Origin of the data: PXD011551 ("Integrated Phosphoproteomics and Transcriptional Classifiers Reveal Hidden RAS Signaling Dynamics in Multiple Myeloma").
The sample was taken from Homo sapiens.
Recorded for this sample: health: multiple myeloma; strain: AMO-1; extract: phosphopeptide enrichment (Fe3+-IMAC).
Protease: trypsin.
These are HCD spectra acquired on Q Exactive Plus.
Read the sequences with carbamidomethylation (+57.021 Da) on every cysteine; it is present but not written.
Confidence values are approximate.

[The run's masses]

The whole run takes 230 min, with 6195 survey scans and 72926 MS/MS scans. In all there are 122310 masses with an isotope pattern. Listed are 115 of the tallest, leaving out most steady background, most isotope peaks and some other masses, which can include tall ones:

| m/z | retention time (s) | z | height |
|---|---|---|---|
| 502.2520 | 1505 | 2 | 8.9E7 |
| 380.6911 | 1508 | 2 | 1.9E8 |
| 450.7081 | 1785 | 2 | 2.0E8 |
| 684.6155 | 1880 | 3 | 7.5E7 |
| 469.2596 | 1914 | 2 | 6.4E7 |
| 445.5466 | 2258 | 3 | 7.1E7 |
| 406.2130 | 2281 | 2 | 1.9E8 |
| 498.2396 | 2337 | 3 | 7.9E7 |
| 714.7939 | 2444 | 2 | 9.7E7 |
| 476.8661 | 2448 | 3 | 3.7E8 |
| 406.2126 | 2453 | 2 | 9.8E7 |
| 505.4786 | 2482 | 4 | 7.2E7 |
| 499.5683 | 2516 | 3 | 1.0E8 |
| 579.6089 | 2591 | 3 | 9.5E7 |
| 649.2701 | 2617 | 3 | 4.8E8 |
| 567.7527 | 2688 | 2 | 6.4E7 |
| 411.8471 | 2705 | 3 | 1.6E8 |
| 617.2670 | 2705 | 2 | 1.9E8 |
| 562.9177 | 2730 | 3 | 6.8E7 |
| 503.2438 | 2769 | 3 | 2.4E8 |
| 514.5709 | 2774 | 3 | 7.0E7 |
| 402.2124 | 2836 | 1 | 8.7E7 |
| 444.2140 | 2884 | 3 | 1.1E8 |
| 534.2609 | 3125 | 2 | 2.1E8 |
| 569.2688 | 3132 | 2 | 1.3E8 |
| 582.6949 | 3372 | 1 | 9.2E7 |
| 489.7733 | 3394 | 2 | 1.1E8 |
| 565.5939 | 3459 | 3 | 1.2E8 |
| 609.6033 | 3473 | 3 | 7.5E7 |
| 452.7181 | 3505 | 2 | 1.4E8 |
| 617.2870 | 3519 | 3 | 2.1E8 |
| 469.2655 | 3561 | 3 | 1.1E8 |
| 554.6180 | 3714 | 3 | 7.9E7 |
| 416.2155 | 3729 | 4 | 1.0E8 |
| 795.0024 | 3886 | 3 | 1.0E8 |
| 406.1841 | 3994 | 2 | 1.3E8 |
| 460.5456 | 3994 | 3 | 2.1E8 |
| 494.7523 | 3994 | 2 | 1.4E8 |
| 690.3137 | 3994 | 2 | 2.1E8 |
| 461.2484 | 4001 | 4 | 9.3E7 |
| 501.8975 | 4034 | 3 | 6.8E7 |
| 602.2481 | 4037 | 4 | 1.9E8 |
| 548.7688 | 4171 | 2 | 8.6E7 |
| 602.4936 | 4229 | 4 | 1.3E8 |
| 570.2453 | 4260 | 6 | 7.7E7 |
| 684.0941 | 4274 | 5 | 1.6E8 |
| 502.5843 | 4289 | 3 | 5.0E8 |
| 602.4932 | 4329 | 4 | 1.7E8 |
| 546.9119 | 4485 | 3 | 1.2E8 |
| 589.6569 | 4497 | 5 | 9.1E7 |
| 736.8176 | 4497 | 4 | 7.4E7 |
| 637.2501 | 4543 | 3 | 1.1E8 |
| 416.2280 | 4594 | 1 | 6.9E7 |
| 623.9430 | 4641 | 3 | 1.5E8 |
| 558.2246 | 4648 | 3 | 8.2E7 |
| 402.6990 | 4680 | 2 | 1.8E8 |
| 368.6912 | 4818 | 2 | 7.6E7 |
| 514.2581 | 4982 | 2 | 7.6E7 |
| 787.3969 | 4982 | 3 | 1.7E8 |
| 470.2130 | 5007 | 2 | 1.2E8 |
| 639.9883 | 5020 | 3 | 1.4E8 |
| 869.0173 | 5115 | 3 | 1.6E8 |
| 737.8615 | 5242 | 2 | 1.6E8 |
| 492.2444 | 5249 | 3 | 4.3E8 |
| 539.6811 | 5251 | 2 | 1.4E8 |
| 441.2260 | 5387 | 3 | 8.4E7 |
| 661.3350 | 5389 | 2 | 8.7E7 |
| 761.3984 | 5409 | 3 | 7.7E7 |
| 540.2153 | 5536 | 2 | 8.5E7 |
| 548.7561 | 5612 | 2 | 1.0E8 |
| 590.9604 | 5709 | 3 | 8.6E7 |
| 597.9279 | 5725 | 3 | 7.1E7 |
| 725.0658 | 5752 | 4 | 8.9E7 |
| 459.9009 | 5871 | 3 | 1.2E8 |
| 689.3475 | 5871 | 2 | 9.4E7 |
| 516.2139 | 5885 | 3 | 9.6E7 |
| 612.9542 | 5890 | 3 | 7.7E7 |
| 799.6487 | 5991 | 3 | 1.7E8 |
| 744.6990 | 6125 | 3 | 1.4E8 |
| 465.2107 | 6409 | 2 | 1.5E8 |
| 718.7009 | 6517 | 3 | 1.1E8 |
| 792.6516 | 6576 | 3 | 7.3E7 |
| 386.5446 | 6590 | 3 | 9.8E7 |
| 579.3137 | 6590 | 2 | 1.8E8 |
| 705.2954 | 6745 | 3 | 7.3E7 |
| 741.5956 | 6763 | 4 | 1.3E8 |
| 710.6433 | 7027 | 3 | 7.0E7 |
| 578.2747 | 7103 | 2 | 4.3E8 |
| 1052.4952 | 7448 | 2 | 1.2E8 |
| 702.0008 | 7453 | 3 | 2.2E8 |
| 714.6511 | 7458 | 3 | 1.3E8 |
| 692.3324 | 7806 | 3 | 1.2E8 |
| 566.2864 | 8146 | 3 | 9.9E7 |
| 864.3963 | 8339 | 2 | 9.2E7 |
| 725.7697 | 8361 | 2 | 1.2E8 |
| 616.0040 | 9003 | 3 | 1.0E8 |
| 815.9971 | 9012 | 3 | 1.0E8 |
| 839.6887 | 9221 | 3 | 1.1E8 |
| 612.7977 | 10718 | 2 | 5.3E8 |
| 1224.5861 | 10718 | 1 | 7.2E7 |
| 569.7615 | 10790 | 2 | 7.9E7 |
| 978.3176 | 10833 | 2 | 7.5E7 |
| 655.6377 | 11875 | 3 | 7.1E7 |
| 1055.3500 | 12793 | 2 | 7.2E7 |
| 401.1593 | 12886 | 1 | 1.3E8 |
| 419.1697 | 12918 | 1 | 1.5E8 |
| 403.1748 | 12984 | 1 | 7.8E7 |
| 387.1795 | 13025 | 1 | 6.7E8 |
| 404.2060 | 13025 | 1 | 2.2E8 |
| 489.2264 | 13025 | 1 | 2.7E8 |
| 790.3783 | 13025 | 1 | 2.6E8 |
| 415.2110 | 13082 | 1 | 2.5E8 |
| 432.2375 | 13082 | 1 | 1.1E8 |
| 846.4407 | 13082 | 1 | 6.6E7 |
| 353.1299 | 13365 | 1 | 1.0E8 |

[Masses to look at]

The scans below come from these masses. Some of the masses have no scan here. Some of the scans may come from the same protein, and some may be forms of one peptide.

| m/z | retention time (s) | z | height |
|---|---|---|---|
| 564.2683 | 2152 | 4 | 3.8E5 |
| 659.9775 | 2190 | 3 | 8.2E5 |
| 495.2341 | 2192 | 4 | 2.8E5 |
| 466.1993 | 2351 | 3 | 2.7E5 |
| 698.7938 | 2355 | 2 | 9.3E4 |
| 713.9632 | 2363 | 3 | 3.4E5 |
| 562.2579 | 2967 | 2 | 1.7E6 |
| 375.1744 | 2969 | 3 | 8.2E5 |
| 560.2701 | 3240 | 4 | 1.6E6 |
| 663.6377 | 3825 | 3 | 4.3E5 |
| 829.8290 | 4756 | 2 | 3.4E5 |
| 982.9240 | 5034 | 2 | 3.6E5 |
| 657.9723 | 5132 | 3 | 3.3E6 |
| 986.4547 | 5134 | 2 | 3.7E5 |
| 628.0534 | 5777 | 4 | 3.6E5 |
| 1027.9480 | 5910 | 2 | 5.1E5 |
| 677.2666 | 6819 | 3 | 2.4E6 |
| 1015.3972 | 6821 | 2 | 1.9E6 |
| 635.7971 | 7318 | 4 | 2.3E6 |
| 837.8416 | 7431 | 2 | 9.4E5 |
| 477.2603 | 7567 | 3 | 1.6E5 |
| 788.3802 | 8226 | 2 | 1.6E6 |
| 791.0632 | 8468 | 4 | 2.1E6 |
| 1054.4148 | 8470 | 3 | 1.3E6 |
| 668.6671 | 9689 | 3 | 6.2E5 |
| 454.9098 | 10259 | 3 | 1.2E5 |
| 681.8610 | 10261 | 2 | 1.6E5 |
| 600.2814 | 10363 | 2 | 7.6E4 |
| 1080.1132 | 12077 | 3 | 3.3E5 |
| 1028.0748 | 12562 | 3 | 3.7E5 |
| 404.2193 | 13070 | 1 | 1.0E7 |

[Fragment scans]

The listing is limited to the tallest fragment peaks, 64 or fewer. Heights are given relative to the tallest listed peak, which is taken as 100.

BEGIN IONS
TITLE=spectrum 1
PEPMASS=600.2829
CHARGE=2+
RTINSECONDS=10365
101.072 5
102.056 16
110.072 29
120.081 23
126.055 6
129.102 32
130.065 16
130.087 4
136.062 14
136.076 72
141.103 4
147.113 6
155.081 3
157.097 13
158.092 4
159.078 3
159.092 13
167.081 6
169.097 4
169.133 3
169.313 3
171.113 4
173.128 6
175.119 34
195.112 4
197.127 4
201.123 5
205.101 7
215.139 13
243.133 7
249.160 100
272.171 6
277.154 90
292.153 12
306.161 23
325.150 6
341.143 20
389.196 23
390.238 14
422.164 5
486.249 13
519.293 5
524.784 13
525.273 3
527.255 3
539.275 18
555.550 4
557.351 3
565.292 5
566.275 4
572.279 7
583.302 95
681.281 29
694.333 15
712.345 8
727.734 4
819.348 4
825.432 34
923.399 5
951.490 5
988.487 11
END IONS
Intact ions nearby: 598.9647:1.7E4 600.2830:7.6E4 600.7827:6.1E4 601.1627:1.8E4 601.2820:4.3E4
Marked peaks:
- 175.119: y1
- 306.161: y2
- 681.281: y5
- 341.143: y5²⁺
- 923.399: y7
- 277.154: b2
- 390.238: b3
- 158.092: y1-NH3
- 389.196: y3-H3PO4
- 486.249: y4-H3PO4
- 583.302: y5-H3PO4
- 292.153: y5-H3PO4²⁺
- 712.345: y6-H3PO4
- 825.432: y7-H3PO4
- 988.487: y8-H3PO4
- 249.160: a2
- 195.112: PP internal
- 215.139: LE-CO internal
- 243.133: LE internal
- 102.056: imm. E
- 136.076: imm. Y
Proposed peptides:
  IYLEPPT[+79.9663]MR (secure, 99%)

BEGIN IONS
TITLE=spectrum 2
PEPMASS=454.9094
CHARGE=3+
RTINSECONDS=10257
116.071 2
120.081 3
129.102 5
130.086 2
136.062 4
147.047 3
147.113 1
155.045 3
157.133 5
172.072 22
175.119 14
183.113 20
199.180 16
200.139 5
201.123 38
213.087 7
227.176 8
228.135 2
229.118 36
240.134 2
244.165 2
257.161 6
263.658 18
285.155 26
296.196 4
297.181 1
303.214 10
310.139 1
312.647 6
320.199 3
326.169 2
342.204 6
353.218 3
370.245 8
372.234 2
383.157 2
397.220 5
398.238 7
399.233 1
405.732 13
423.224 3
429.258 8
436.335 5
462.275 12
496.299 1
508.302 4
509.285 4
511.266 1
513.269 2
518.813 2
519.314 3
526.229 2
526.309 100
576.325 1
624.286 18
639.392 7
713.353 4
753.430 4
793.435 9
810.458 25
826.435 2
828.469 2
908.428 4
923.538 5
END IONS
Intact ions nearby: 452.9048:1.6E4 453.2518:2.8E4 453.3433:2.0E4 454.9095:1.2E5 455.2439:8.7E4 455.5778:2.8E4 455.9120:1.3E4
Marked peaks:
- 175.119: y1
- 303.214: y2
- 624.286: y5
- 312.647: y5²⁺
- 908.428: y8
- 511.266: y9²⁺
- 229.118: b2
- 342.204: b3
- 372.234: y3-H3PO4
- 429.258: y4-H3PO4
- 526.309: y5-H3PO4
- 263.658: y5-H3PO4²⁺
- 639.392: y6-H3PO4
- 320.199: y6-H3PO4²⁺
- 753.430: y7-H3PO4
- 810.458: y8-H3PO4
- 405.732: y8-H3PO4²⁺
- 923.538: y9-H3PO4
- 462.275: y9-H3PO4²⁺
- 518.813: y10-H3PO4²⁺
- 576.325: y11-H3PO4²⁺
- 201.123: a2
- 172.072: GN internal
- 199.180: LL-CO internal
- 200.139: NL-CO internal
- 227.176: LL internal
- 228.135: NL internal
- 285.155: LGN internal
- 398.238: LLGN internal
Proposed peptides:
  LDLLGNLPGS[+79.9663]KR (secure, 99%)

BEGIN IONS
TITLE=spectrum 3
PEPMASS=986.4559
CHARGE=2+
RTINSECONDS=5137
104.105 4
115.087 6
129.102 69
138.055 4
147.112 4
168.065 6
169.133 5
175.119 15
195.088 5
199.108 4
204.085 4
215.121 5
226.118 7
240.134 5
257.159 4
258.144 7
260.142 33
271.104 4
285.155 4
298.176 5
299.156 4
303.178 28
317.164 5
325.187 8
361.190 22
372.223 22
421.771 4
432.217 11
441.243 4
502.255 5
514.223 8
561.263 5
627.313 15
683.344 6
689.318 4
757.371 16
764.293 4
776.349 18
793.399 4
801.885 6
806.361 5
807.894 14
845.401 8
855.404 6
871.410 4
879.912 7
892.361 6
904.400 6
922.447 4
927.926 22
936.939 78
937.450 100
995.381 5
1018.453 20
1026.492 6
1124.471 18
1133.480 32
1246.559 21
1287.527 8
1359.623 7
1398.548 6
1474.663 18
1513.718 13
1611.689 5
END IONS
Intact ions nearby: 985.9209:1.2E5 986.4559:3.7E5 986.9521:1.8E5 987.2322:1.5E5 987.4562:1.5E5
Marked peaks:
- 147.112: y1
- 372.223: y3
- 1124.471: y9
- 1287.527: y10
- 806.361: y13²⁺
- 260.142: b2
- 361.190: b3
- 129.102: y1-H2O
- 257.159: y2-H2O
- 258.144: y2-NH3
- 441.243: y4-H3PO4
- 683.344: y6-H3PO4
- 764.293: y6-NH3
- 892.361: y7-NH3
- 1026.492: y9-H3PO4
- 757.371: y13-H3PO4²⁺
- 807.894: y14-H3PO4²⁺
- 904.400: b15-H2O²⁺
- 298.176: TPV internal
- 325.187: PVQ internal
Proposed peptides:
  MKTPVQYSQQQNS[+79.9663]PQK (secure, 99%)

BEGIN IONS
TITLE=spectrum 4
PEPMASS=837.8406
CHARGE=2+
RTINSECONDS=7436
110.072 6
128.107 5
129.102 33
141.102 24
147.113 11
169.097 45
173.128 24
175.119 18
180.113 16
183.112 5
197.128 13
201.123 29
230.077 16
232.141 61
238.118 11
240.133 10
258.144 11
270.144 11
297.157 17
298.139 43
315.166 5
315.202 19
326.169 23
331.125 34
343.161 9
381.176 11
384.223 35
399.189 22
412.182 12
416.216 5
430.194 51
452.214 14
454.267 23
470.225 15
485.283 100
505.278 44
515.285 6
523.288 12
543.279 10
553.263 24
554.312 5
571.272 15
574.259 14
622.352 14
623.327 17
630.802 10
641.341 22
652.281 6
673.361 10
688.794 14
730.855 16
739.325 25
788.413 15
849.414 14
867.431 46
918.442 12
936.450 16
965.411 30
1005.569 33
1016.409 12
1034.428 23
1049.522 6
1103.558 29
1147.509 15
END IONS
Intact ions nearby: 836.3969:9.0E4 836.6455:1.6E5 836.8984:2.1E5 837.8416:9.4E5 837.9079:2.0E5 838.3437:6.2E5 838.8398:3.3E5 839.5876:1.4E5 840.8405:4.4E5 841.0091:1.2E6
Marked peaks:
- 175.119: y1
- 232.141: y2
- 485.283: y5
- 652.281: y6
- 965.411: y9
- 201.123: b2
- 315.166: b3
- 430.194: b4
- 543.279: b5
- 641.341: y7-H3PO4
- 867.431: y9-H3PO4
- 1034.428: y10-H3PO4
- 1147.509: y11-H3PO4
- 574.259: y11-H3PO4²⁺
- 688.794: y13-H3PO4²⁺
- 183.112: b2-H2O
- 297.157: b3-H2O
- 298.139: b3-NH3
- 412.182: b4-H2O
- 173.128: a2
- 515.285: a5
- 230.077: ND internal
- 331.125: TND internal
- 343.161: NDI internal
Proposed peptides:
  VTNDIS[+79.9663]PESS[+79.9663]PGVGR (secure, 98%)

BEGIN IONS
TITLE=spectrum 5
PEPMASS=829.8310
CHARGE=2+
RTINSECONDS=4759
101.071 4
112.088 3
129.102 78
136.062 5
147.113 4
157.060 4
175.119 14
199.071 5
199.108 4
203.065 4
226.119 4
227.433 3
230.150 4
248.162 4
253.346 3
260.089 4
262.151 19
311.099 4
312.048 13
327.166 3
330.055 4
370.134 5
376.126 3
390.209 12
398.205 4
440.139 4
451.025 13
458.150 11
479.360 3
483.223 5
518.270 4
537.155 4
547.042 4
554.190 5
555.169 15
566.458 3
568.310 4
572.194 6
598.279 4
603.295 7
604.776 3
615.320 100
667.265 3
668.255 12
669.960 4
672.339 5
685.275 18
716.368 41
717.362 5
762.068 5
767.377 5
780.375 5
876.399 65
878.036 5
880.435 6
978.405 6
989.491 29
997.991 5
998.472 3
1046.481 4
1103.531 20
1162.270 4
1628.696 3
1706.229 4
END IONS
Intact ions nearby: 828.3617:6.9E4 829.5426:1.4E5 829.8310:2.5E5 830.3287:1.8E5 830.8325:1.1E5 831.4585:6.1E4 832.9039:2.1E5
Marked peaks:
- 175.119: y1
- 262.151: y2
- 390.209: y3
- 518.270: y4
- 615.320: y5
- 716.368: y6
- 876.399: y7
- 989.491: y8
- 1103.531: y9
- 203.065: b2
- 260.089: b3
- 458.150: b5-H3PO4
- 572.194: b6-H3PO4
- 685.275: b7-H3PO4
- 199.108: TP internal
- 226.119: PQ internal
- 327.166: TPQ internal
- 101.071: imm. Q
- 112.088: imm. R-NH3
Proposed peptides:
  SDGS[+79.9663]ENLCTPQQSR (secure, 99%)

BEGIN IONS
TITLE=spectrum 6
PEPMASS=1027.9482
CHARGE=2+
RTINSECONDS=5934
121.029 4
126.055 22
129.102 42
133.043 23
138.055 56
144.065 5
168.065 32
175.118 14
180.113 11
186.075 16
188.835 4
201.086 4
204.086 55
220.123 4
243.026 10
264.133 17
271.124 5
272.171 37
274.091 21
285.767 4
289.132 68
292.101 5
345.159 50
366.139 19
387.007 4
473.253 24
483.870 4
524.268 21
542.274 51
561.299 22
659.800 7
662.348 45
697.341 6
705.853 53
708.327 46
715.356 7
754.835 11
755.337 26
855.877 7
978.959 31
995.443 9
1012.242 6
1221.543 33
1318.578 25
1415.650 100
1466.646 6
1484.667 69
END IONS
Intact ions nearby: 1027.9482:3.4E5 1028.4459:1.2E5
Marked peaks:
- 175.118: y1
- 561.299: y5
- 662.348: y6
- 995.443: y9
- 1221.543: y11
- 1318.578: y12
- 659.800: y12²⁺
- 1415.650: y13
- 708.327: y13²⁺
- 855.877: y15²⁺
- 345.159: b3
- 473.253: b4
- 1484.667: y14-H3PO4
- 542.274: b5-H3PO4
- 978.959: precursor-H3PO4²⁺
- 289.132: CK internal
- 133.043: imm. C(cam)
Proposed peptides:
  IACKS[+79.9663]PPPESMDTPTSTR (secure, 99%)

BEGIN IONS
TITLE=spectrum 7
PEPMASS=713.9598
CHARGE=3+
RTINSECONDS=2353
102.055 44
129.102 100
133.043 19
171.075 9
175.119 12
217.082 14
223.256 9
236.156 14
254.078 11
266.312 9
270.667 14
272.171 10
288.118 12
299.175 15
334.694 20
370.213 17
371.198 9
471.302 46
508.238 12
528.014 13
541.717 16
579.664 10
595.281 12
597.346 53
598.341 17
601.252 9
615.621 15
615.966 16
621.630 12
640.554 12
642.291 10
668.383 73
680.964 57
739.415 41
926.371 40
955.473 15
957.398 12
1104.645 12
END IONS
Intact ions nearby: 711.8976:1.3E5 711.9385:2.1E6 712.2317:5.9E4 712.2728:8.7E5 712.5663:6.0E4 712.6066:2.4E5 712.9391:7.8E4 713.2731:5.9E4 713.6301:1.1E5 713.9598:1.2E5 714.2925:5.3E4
Marked peaks:
- 471.302: y4
- 236.156: y4²⁺
- 508.238: b4
- 926.371: b8
- 129.102: y1-H2O
- 270.667: y5-H3PO4²⁺
- 597.346: y6-H3PO4
- 299.175: y6-H3PO4²⁺
- 668.383: y7-H3PO4
- 334.694: y7-H3PO4²⁺
- 739.415: y8-H3PO4
- 370.213: y8-H3PO4²⁺
- 680.964: precursor-H3PO4³⁺
- 217.082: ES internal
- 288.118: SEA internal
- 102.055: imm. E
- 133.043: imm. C(cam)
Proposed peptides:
  KSYESSEDCSEAAGS[+79.9663]PARK selected as M+1 (favoured, 75%)
  anything else (outside chance, 25%)

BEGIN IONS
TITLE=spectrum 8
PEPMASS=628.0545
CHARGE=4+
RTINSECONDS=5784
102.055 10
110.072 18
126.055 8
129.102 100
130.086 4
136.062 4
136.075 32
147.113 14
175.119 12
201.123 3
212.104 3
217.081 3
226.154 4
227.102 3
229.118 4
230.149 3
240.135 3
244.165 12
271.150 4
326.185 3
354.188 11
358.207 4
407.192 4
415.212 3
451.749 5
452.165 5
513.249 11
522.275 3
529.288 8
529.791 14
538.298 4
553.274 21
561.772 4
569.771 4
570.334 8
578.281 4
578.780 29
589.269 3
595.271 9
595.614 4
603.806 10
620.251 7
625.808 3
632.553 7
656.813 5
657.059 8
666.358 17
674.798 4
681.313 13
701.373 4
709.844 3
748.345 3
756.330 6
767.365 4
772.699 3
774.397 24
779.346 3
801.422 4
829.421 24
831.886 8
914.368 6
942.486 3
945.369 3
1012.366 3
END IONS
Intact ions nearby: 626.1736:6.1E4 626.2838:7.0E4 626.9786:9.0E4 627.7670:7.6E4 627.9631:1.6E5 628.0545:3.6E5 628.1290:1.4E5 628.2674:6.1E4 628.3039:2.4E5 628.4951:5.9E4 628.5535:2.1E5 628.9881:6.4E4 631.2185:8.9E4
Marked peaks:
- 147.113: y1
- 774.397: y7
- 451.749: y8²⁺
- 709.844: y14²⁺
- 767.365: y15²⁺
- 831.886: y16²⁺
- 271.150: b2
- 452.165: b3
- 620.251: b5
- 748.345: b6
- 674.798: b12²⁺
- 129.102: y1-H2O
- 130.086: y1-NH3
- 529.288: y10-NH3²⁺
- 354.188: b3-H3PO4
- 522.275: b5-H3PO4
- 829.421: b7-H2O
- 415.212: b7-H2O²⁺
- 625.808: b12-H3PO4²⁺
- 102.055: imm. E
Proposed peptides:
  NRT[+79.9663]PAKVEDAADSATKPENLSSK (probable, 90%)

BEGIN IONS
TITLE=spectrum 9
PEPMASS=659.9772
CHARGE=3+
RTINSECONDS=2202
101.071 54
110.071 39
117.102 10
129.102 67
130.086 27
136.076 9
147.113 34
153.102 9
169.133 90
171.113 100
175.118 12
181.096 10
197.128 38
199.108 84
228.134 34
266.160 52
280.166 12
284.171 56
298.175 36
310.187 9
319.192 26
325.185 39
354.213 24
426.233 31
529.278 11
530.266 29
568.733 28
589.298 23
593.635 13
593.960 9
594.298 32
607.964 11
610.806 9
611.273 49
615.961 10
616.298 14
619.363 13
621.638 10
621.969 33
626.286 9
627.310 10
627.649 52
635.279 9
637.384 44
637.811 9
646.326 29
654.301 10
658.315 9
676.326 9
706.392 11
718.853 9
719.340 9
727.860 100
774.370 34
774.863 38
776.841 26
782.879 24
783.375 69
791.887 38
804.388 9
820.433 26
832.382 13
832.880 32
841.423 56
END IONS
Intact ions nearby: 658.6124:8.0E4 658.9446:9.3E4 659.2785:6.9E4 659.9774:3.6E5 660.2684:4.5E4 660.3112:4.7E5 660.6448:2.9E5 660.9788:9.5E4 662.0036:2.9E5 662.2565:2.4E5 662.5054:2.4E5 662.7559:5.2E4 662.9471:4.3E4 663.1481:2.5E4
Marked peaks:
- 147.113: y1
- 284.171: y2
- 637.384: y5
- 319.192: y5²⁺
- 776.841: y12²⁺
- 199.108: b2
- 298.175: b3
- 426.233: b4
- 589.298: b5
- 676.326: b6
- 804.388: b7
- 129.102: y1-H2O
- 130.086: y1-NH3
- 266.160: y2-H2O
- 706.392: y6-H3PO4
- 820.433: y7-H3PO4
- 646.326: y11-H3PO4²⁺
- 727.860: y12-H3PO4²⁺
- 791.887: y13-H3PO4²⁺
- 841.423: y14-H3PO4²⁺
- 181.096: b2-H2O
- 280.166: b3-H2O
- 658.315: b6-H2O
- 171.113: a2
- 627.310: precursor-H3PO4³⁺
- 654.301: precursor-NH3³⁺
- 169.133: PV-CO internal
- 197.128: PV internal
- 228.134: VQ internal
- 325.185: PVQ internal
- 354.213: PQK internal
- 101.071: imm. Q
- 110.071: imm. H
- 136.076: imm. Y
Proposed peptides:
  TPVQYSQQQNS[+79.9663]PQKHK (secure, 99%)

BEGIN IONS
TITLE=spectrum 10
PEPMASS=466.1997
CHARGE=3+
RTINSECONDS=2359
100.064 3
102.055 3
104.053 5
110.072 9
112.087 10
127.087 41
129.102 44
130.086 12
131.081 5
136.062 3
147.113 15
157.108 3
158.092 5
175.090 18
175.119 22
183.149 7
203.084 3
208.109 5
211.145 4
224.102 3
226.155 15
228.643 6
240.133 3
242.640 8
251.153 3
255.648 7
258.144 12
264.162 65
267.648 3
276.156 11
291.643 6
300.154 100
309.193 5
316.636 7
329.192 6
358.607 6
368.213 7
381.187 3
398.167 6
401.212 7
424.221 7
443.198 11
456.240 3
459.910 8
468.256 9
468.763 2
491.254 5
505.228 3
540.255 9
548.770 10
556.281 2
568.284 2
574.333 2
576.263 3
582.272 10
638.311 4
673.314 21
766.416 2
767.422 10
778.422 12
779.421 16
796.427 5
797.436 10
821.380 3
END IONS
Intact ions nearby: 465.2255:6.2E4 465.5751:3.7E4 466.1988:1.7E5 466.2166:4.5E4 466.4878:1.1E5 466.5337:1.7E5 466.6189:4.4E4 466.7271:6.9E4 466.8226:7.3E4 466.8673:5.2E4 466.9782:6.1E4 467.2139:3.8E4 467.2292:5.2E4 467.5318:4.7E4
Marked peaks:
- 147.113: y1
- 276.156: y2
- 505.228: y5
- 576.263: y6
- 673.314: y7
- 401.212: y8²⁺
- 203.084: b2
- 129.102: y1-H2O
- 130.086: y1-NH3
- 258.144: y2-H2O
- 491.254: y10-H3PO4²⁺
- 548.770: y11-H3PO4²⁺
- 175.090: a2
- 102.055: imm. E
- 104.053: imm. M
Proposed peptides:
  AMDT[+79.9663]PKPAGGDEK (secure, 99%)

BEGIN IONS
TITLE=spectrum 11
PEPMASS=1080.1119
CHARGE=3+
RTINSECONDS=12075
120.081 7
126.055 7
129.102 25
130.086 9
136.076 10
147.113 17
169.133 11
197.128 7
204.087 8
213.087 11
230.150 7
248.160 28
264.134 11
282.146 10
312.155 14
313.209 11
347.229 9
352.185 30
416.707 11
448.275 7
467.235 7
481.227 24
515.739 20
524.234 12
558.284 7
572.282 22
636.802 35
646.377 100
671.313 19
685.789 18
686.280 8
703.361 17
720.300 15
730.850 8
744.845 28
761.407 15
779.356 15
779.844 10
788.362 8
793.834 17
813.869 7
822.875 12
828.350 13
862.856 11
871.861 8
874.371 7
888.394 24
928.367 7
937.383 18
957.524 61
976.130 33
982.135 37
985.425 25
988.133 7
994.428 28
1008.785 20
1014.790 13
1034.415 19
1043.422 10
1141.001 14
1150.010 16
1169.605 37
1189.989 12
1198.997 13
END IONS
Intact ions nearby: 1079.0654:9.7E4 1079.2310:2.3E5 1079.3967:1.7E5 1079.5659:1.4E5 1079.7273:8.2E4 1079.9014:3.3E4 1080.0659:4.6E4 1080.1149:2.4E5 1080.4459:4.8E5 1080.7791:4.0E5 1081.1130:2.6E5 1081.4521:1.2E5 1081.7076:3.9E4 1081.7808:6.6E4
Marked peaks:
- 147.113: y1
- 248.160: y2
- 347.229: y3
- 448.275: y4
- 646.377: y6
- 761.407: y7
- 957.524: y9
- 1169.605: y11
- 313.209: b2
- 703.361: b5
- 352.185: b5²⁺
- 416.707: b6²⁺
- 481.227: b7²⁺
- 685.789: b10²⁺
- 129.102: y1-H2O
- 130.086: y1-NH3
- 230.150: y2-H2O
- 515.739: b8-H3PO4²⁺
- 572.282: b9-H3PO4²⁺
- 636.802: b10-H3PO4²⁺
- 720.300: b11-H3PO4²⁺
- 793.834: b12-H3PO4²⁺
- 169.133: PV-CO internal
- 197.128: PV internal
- 213.087: PD internal
- 312.155: DPV internal
- 524.234: PDPVD internal
- 120.081: imm. F
Proposed peptides:
  RRQFDEES[+79.9663]LES[+79.9663]FSS[+79.9663]MPDPVDPTTVTK (uncertain, 55%)
  RRQFDEES[+79.9663]LES[+79.9663]FS[+79.9663]SMPDPVDPTTVTK (uncertain, 45%)
The fragments leave the site open.

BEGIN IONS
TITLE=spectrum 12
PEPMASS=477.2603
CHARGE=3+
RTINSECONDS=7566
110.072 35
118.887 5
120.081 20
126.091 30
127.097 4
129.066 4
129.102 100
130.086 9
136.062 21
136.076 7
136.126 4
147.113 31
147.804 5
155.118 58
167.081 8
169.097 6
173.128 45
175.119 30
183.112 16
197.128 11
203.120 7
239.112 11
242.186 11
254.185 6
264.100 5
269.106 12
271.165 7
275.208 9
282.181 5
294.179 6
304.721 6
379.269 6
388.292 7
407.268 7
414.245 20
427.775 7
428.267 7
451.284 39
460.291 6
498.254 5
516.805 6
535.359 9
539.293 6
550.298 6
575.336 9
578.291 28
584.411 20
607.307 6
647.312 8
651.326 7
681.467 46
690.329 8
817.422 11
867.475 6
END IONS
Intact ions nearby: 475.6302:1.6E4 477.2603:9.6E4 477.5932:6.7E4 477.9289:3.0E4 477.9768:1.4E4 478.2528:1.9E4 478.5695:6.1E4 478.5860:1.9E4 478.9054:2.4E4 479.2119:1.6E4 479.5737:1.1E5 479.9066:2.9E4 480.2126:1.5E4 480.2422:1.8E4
Marked peaks:
- 147.113: y1
- 275.208: y2
- 388.292: y3
- 584.411: y5
- 681.467: y6
- 460.291: y8²⁺
- 575.336: y10²⁺
- 578.291: b10²⁺
- 129.102: y1-H2O
- 130.086: y1-NH3
- 451.284: y8-H2O²⁺
- 516.805: y9-H2O²⁺
- 183.112: b2-H3PO4
- 282.181: b3-H3PO4
- 651.326: b6-H3PO4
- 294.179: PPV internal
- 407.268: PPVL internal
- 535.359: PPVLK internal
- 110.072: imm. H
Proposed peptides:
  S[+79.9663]LVMHTPPVLKK (favoured, 80%)
  SLVMHT[+79.9663]PPVLKK (outside chance, 15%)
The fragments leave the site open.

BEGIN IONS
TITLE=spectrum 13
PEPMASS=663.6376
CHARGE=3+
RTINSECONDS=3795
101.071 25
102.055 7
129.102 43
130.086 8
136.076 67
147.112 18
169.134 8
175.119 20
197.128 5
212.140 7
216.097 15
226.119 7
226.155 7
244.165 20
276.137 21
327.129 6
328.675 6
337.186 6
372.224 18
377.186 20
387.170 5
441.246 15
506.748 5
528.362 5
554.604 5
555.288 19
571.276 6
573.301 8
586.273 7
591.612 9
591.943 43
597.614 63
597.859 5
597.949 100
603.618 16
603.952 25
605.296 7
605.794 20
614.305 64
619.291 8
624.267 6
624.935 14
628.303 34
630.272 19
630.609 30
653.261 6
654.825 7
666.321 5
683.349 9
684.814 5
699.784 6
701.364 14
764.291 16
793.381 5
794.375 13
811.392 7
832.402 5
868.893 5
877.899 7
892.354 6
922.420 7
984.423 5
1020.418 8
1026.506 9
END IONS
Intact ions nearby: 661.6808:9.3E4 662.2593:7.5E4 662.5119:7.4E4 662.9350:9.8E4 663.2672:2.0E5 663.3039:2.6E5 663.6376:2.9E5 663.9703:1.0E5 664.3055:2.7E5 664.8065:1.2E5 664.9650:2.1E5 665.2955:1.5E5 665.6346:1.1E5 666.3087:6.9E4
Marked peaks:
- 147.112: y1
- 372.224: y3
- 653.261: y5
- 276.137: b2
- 377.186: b3
- 573.301: b5
- 701.364: b6
- 129.102: y1-H2O
- 130.086: y1-NH3
- 441.246: y4-H3PO4
- 764.291: y6-NH3
- 892.354: y7-NH3
- 1020.418: y8-NH3
- 699.784: y11-NH3²⁺
- 212.140: b2-CH4SO
- 683.349: b6-H2O
- 101.071: imm. Q
- 136.076: imm. Y
Proposed peptides:
  M[+15.9949]KTPVQYSQQQNS[+79.9663]PQK selected as M+1 (probable, 90%)

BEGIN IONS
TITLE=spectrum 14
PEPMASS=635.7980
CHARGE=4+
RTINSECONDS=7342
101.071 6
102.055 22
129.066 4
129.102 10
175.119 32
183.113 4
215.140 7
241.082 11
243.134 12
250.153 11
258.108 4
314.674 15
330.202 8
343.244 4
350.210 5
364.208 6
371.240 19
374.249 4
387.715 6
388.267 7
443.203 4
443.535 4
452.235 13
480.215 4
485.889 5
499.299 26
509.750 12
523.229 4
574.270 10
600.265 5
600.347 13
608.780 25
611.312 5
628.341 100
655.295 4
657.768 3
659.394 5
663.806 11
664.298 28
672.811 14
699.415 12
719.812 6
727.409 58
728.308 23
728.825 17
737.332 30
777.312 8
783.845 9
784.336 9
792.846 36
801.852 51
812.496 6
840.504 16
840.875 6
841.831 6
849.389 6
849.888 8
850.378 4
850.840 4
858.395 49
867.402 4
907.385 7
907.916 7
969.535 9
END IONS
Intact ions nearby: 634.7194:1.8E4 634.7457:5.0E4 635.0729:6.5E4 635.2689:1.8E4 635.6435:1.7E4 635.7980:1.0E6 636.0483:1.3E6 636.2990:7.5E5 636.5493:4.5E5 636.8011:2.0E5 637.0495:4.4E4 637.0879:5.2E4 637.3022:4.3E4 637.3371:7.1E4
Marked peaks: nothing assigned
Proposed peptides: no peptide assigned

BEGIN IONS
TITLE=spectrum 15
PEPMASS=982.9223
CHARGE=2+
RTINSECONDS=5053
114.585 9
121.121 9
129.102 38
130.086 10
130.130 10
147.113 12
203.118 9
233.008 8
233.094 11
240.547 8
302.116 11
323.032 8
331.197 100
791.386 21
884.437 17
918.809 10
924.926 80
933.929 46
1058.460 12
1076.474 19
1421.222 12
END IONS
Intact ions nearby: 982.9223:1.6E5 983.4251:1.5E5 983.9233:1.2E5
Marked peaks:
- 147.113: y1
- 331.197: y3
- 233.094: b2
- 791.386: b7
- 129.102: y1-H2O
- 130.086: y1-NH3
- 302.116: b3-H2O
- 1076.474: b10-H3PO4
- 933.929: precursor-H3PO4²⁺
Proposed peptides:
  MTSLETKTS[+79.9663]DTETEPSK (uncertain, 45%)
  MTSLETKT[+79.9663]SDTETEPSK (outside chance, 30%)
  anything else (outside chance, 25%)
The fragments leave the site open.

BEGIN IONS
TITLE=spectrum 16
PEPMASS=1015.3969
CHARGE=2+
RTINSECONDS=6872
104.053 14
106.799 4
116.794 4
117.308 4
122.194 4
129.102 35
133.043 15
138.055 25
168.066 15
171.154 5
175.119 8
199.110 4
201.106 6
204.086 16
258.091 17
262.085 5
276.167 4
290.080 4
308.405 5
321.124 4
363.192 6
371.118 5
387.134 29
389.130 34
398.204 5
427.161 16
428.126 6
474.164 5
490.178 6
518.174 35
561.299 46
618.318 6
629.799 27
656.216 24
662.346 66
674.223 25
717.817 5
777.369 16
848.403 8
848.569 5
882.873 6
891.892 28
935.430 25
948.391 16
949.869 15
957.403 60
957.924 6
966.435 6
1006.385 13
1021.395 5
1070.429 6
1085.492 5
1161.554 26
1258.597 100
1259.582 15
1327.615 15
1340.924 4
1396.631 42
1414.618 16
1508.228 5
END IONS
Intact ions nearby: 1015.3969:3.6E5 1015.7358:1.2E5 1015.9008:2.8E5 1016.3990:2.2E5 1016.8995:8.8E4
Marked peaks:
- 175.119: y1
- 276.167: y2
- 363.192: y3
- 561.299: y5
- 662.346: y6
- 777.369: y7
- 848.403: y8
- 935.430: y9
- 1161.554: y11
- 1258.597: y12
- 629.799: y12²⁺
- 949.869: y17²⁺
- 389.130: b3
- 518.174: b4
- 1327.615: y13-H3PO4
- 1414.618: y14-H3PO4
- 371.118: b3-H2O
- 674.223: b6-H3PO4
- 201.106: a2
- 490.178: a4
- 1006.385: precursor-H2O²⁺
- 258.091: PC internal
- 262.085: CE-CO internal
- 290.080: CE internal
- 387.134: PCE internal
- 474.164: PCES internal
- 104.053: imm. M
- 133.043: imm. C(cam)
Proposed peptides:
  MPCESS[+79.9663]PPESADTPTSTR (probable, 95%)

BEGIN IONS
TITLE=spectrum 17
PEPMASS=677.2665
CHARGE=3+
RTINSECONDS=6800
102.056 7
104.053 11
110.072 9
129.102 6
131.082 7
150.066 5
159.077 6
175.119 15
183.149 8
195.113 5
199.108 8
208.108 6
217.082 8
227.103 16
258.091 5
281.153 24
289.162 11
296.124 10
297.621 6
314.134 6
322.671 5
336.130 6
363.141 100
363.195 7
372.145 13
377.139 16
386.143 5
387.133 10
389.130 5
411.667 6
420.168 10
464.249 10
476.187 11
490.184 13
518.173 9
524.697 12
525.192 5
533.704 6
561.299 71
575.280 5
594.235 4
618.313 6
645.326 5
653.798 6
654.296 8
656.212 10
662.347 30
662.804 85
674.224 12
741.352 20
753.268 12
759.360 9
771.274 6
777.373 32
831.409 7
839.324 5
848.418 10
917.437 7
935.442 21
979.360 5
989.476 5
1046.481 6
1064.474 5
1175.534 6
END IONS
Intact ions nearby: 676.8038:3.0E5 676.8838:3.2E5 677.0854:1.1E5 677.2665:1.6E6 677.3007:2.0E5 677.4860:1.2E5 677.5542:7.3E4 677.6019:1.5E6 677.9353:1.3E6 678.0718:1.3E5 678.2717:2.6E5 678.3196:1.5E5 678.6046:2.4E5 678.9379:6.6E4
Same neutral mass as scan 16, at another charge. Recurring here: that scan's b4, y1, y3, y5, y6, y7, y8 and y9.
Marked peaks:
- 175.119: y1
- 363.195: y3
- 464.249: y4
- 561.299: y5
- 281.153: y5²⁺
- 662.347: y6
- 777.373: y7
- 848.418: y8
- 935.442: y9
- 389.130: b3
- 518.173: b4
- 645.326: y6-NH3
- 322.671: y6-H2O²⁺
- 759.360: y7-H2O
- 917.437: y9-H2O
- 1046.481: y10-H2O
- 674.224: b6-H3PO4
- 771.274: b7-H3PO4
- 296.124: PES-H2O internal
- 314.134: PES internal
- 387.133: PCE internal
- 102.056: imm. E
- 104.053: imm. M
Proposed peptides:
  MPCESS[+79.9663]PPESADTPTSTR (probable, 85%)
  MPCES[+79.9663]SPPESADTPTSTR (outside chance, 15%)
The fragments leave the site open.

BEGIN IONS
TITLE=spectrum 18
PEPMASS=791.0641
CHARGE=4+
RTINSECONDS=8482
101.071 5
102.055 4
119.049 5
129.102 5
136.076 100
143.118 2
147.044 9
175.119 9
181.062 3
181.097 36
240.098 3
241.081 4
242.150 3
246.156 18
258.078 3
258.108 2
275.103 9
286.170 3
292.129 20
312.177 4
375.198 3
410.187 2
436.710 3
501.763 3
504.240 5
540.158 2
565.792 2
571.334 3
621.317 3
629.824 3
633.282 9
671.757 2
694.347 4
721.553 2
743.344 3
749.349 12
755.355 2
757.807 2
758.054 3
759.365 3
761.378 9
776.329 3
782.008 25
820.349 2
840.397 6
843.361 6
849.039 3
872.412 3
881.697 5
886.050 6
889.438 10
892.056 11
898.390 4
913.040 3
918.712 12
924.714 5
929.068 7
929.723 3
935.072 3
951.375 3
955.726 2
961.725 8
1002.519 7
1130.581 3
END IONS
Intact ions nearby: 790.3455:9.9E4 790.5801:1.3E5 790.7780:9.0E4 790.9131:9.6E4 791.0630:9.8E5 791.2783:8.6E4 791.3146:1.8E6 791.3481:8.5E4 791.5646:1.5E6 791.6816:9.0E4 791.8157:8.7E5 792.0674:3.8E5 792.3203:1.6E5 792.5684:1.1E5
Marked peaks:
- 175.119: y1
- 246.156: y2
- 375.198: y3
- 504.240: y4
- 633.282: y5
- 761.378: y6
- 889.438: y7
- 1002.519: y8
- 501.763: y8²⁺
- 1130.581: y9
- 565.792: y9²⁺
- 629.824: y10²⁺
- 694.347: y11²⁺
- 840.397: y13²⁺
- 782.008: y18³⁺
- 820.349: y19³⁺
- 292.129: b2
- 872.412: y7-NH3
- 436.710: y7-NH3²⁺
- 275.103: b2-NH3
- 240.098: QE-H2O internal
- 242.150: QL internal
- 258.108: QE internal
- 101.071: imm. Q
- 102.055: imm. E
- 136.076: imm. Y
Proposed peptides:
  YQEDS[+79.9663]DPERS[+79.9663]DYEEQQLQKEEEAR (probable, 95%)

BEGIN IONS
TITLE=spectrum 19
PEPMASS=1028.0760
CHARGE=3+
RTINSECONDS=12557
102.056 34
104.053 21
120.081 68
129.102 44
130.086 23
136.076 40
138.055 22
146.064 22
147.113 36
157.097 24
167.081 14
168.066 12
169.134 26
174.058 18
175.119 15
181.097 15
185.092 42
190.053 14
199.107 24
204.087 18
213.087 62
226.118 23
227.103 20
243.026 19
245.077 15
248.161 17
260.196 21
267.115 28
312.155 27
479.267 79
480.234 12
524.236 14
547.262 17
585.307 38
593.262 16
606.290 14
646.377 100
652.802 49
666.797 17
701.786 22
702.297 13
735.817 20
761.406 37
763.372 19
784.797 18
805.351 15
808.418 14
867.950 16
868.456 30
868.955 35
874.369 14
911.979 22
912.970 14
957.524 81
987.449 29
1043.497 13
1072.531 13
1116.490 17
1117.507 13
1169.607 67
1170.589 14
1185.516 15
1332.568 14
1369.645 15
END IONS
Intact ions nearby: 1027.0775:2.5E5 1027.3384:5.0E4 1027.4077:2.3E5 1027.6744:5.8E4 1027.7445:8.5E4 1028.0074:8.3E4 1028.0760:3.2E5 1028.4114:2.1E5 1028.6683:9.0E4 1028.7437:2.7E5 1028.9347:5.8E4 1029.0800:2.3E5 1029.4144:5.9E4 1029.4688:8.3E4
Marked peaks:
- 147.113: y1
- 248.161: y2
- 646.377: y6
- 761.406: y7
- 957.524: y9
- 479.267: y9²⁺
- 1169.607: y11
- 585.307: y11²⁺
- 547.262: b4
- 805.351: b6
- 129.102: y1-H2O
- 130.086: y1-NH3
- 874.369: b7-H3PO4
- 987.449: b8-H3PO4
- 1116.490: b9-H3PO4
- 181.097: PT-H2O internal
- 185.092: PD-CO internal
- 199.107: PT internal
- 213.087: PD internal
- 245.077: DE internal
- 312.155: DPV internal
- 524.236: PDPVD internal
- 102.056: imm. E
- 104.053: imm. M
- 120.081: imm. F
Proposed peptides:
  RQFDEES[+79.9663]LES[+79.9663]FS[+79.9663]SMPDPVDPTTVTK (uncertain, 60%)
  RQFDEES[+79.9663]LES[+79.9663]FSS[+79.9663]MPDPVDPTTVTK (outside chance, 25%)
  RQFDEES[+79.9663]LESFS[+79.9663]S[+79.9663]MPDPVDPTTVTK (outside chance, 10%)
The fragments leave the site open.

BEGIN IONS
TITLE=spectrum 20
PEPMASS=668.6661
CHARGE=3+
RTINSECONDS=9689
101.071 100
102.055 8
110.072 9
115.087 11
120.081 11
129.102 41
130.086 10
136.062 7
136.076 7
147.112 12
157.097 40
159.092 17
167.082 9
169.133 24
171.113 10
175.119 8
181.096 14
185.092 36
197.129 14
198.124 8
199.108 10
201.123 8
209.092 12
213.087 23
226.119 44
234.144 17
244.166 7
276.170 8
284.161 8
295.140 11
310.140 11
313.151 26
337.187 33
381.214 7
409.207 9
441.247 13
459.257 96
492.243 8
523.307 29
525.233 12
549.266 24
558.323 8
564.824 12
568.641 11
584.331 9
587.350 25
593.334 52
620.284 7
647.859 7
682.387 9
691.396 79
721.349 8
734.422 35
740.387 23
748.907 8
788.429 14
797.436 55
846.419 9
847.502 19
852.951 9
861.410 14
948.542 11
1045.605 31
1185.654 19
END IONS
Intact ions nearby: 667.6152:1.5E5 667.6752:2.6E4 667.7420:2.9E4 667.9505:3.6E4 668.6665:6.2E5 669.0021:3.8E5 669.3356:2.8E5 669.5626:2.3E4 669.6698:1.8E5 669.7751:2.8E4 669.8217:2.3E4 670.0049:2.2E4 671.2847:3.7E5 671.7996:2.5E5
Marked peaks:
- 147.112: y1
- 234.144: y2
- 459.257: y4
- 587.350: y5
- 734.422: y6
- 847.502: y7
- 948.542: y8
- 1045.605: y9
- 523.307: y9²⁺
- 740.387: y13²⁺
- 846.419: y15²⁺
- 185.092: b2
- 313.151: b3
- 525.233: b5
- 721.349: b7
- 129.102: y1-H2O
- 130.086: y1-NH3
- 441.247: y4-H2O
- 564.824: y10-H3PO4²⁺
- 1185.654: y11-H3PO4
- 593.334: y11-H3PO4²⁺
- 691.396: y13-H3PO4²⁺
- 748.907: y14-H3PO4²⁺
- 797.436: y15-H3PO4²⁺
- 167.082: b2-H2O
- 295.140: b3-H2O
- 861.410: b9-H3PO4
- 157.097: a2
- 169.133: PV-CO internal
- 171.113: PT-CO internal
- 181.096: PT-H2O internal
- 197.129: PV internal
- 198.124: PQ-CO internal
- 199.108: PT internal
- 213.087: PD internal
- 226.119: PQ internal
- 276.170: FK internal
- 310.140: PDP internal
- 409.207: PDPV internal
- 101.071: imm. Q
- 120.081: imm. F
Proposed peptides:
  SPQPDPVGT[+79.9663]PTIFKPQSK (secure, 99%)

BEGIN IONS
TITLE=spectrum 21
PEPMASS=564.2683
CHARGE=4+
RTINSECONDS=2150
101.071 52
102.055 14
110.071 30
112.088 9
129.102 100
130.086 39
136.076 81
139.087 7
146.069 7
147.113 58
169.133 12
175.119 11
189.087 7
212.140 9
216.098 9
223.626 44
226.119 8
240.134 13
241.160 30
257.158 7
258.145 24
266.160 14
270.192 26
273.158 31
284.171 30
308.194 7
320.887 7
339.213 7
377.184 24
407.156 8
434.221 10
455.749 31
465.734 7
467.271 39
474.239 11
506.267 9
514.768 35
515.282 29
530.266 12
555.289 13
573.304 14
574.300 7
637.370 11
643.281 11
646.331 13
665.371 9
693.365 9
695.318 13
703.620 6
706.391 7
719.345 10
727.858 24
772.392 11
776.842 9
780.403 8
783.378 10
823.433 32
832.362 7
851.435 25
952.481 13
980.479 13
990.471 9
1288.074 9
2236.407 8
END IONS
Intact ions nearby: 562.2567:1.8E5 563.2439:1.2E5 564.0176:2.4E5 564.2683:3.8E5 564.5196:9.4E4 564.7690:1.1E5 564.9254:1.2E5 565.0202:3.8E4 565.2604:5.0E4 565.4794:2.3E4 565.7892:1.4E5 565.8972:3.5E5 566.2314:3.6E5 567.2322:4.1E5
Marked peaks:
- 147.113: y1
- 284.171: y2
- 637.370: y5
- 695.318: y11²⁺
- 776.842: y12²⁺
- 377.184: b3
- 474.239: b4
- 573.304: b5
- 129.102: y1-H2O
- 130.086: y1-NH3
- 266.160: y2-H2O
- 706.391: y6-H3PO4
- 643.281: y10-NH3²⁺
- 646.331: y11-H3PO4²⁺
- 727.858: y12-H3PO4²⁺
- 832.362: y13-NH3²⁺
- 212.140: b2-CH4SO
- 555.289: b5-H2O
- 101.071: imm. Q
- 110.071: imm. H
- 136.076: imm. Y
Proposed peptides:
  M[+15.9949]KTPVQYSQQQNS[+79.9663]PQKHK selected as M+1 (probable, 95%)

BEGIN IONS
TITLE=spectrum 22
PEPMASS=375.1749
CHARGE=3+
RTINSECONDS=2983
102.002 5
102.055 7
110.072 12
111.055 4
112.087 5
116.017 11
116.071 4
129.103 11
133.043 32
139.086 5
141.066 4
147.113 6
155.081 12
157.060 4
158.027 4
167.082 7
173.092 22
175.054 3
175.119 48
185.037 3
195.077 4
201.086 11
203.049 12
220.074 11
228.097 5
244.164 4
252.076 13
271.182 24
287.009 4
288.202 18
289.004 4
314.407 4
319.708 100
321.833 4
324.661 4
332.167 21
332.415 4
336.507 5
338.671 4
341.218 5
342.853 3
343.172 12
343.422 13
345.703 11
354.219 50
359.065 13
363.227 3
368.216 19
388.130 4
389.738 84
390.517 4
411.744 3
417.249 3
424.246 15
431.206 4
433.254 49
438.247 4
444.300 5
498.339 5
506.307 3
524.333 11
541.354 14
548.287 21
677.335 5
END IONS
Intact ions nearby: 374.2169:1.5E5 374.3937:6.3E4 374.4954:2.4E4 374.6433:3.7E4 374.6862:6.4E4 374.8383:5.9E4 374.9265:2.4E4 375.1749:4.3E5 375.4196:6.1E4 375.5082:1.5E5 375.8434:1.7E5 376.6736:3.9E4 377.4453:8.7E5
Marked peaks:
- 175.119: y1
- 444.300: y3
- 541.354: y4
- 271.182: y4²⁺
- 319.708: y5²⁺
- 321.833: y8³⁺
- 524.333: y4-NH3
- 354.219: y6-H3PO4²⁺
- 389.738: y7-H3PO4²⁺
- 433.254: y8-H3PO4²⁺
- 388.130: b4-H3PO4
- 133.043: a1
- 220.074: a2
- 112.087: imm. R-NH3
Proposed peptides:
  CSAS[+79.9663]PPLRR (secure, 99%)

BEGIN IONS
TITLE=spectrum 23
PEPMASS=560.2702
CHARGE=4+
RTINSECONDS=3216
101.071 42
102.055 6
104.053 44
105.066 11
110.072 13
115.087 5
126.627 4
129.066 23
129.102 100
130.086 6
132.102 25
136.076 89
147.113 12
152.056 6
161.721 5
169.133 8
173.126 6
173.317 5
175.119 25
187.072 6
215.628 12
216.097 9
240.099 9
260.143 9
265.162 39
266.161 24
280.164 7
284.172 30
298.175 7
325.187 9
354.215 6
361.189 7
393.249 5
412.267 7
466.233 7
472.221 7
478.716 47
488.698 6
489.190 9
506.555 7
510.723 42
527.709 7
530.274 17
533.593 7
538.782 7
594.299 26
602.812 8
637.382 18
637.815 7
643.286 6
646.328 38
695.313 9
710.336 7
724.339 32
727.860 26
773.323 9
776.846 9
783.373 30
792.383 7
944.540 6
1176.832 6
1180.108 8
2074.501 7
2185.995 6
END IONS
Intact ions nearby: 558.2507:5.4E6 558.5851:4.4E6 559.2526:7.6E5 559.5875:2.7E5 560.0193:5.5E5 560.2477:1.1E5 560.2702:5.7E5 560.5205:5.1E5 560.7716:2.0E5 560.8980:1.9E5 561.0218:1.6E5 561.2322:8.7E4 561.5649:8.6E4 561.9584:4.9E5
Marked peaks:
- 147.113: y1
- 284.172: y2
- 412.267: y3
- 637.382: y5
- 695.313: y11²⁺
- 776.846: y12²⁺
- 260.143: b2
- 361.189: b3
- 129.102: y1-H2O
- 130.086: y1-NH3
- 266.161: y2-H2O
- 538.782: y9-H3PO4²⁺
- 602.812: y10-H3PO4²⁺
- 643.286: y10-NH3²⁺
- 646.328: y11-H3PO4²⁺
- 727.860: y12-H3PO4²⁺
- 280.164: TPV-H2O internal
- 298.175: TPV internal
- 325.187: PVQ internal
- 354.215: PQK internal
- 101.071: imm. Q
- 104.053: imm. M
- 110.072: imm. H
- 136.076: imm. Y
Proposed peptides:
  MKTPVQYSQQQNS[+79.9663]PQKHK selected as M+1 (secure, 98%)

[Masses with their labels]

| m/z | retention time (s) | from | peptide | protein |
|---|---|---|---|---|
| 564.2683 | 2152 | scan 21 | M[+15.9949]KTPVQYSQQQNS[+79.9663]PQKHK selected as M+1 | MKI67 |
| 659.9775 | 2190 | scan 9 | TPVQYSQQQNS[+79.9663]PQKHK | MKI67 |
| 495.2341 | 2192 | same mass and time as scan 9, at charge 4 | TPVQYSQQQNS[+79.9663]PQKHK | MKI67 |
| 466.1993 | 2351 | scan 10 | AMDT[+79.9663]PKPAGGDEK | MKI67 |
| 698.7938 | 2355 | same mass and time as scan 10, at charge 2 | AMDT[+79.9663]PKPAGGDEK | MKI67 |
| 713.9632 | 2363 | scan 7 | KSYESSEDCSEAAGS[+79.9663]PARK selected as M+1 (uncertain) | ALKBH5, if the peptide is right |
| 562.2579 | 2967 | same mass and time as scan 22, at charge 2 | CSAS[+79.9663]PPLRR | MKI67 |
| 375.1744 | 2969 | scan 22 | CSAS[+79.9663]PPLRR | MKI67 |
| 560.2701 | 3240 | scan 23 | MKTPVQYSQQQNS[+79.9663]PQKHK selected as M+1 | MKI67 |
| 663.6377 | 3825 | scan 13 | M[+15.9949]KTPVQYSQQQNS[+79.9663]PQK selected as M+1 | MKI67 |
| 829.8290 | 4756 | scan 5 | SDGS[+79.9663]ENLCTPQQSR | PCM1 |
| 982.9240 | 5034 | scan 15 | MTSLETKTS[+79.9663]DTETEPSK (only a guess) | MKI67, if the peptide is right |
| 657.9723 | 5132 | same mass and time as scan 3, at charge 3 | MKTPVQYSQQQNS[+79.9663]PQK | MKI67 |
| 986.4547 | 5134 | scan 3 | MKTPVQYSQQQNS[+79.9663]PQK | MKI67 |
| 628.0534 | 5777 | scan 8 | NRT[+79.9663]PAKVEDAADSATKPENLSSK | MKI67 |
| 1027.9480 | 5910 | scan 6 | IACKS[+79.9663]PPPESMDTPTSTR | MKI67 |
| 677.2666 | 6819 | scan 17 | MPCESS[+79.9663]PPESADTPTSTR (site uncertain) | MKI67 |
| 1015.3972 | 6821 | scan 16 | MPCESS[+79.9663]PPESADTPTSTR | MKI67 |
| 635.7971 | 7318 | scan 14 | unknown | - |
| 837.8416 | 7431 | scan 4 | VTNDIS[+79.9663]PESS[+79.9663]PGVGR | PCM1 |
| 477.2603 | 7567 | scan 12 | S[+79.9663]LVMHTPPVLKK (site uncertain) | MKI67 |
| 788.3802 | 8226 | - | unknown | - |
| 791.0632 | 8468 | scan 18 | YQEDS[+79.9663]DPERS[+79.9663]DYEEQQLQKEEEAR | ALKBH5 |
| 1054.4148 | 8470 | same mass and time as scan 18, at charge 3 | YQEDS[+79.9663]DPERS[+79.9663]DYEEQQLQKEEEAR | ALKBH5 |
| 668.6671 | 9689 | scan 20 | SPQPDPVGT[+79.9663]PTIFKPQSK | MKI67 |
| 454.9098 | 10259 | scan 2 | LDLLGNLPGS[+79.9663]KR | MKI67 |
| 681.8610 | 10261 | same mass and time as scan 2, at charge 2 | LDLLGNLPGS[+79.9663]KR | MKI67 |
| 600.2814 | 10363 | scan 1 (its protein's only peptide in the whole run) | IYLEPPT[+79.9663]MR | GOLPH3L (rests on one peptide) |
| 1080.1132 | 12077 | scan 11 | RRQFDEES[+79.9663]LES[+79.9663]FSS[+79.9663]MPDPVDPTTVTK (site uncertain) | PCM1 |
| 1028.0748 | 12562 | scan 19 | RQFDEES[+79.9663]LES[+79.9663]FS[+79.9663]SMPDPVDPTTVTK (site uncertain) | PCM1 |
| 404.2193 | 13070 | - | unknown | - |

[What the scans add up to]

- Scans 2, 3, 6, 8, 9, 10, 12, 13, 16, 17, 20, 21, 22 and 23: 11 peptides of Proliferation marker protein Ki-67 (MKI67, P46013). These scans cover residues 345-362, 399-421, 538-549, 824-832, 1371-1388, 1928-1939, 2101-2118, 2223-2240 and 2265-2277 of its 3256 residues. Scan 15 may belong here too.
- Scans 4, 5, 11 and 19: 4 peptides of Pericentriolar material 1 protein (PCM1, Q15154). These scans cover residues 60-74, 869-882 and 1250-1275 of its 2024 residues.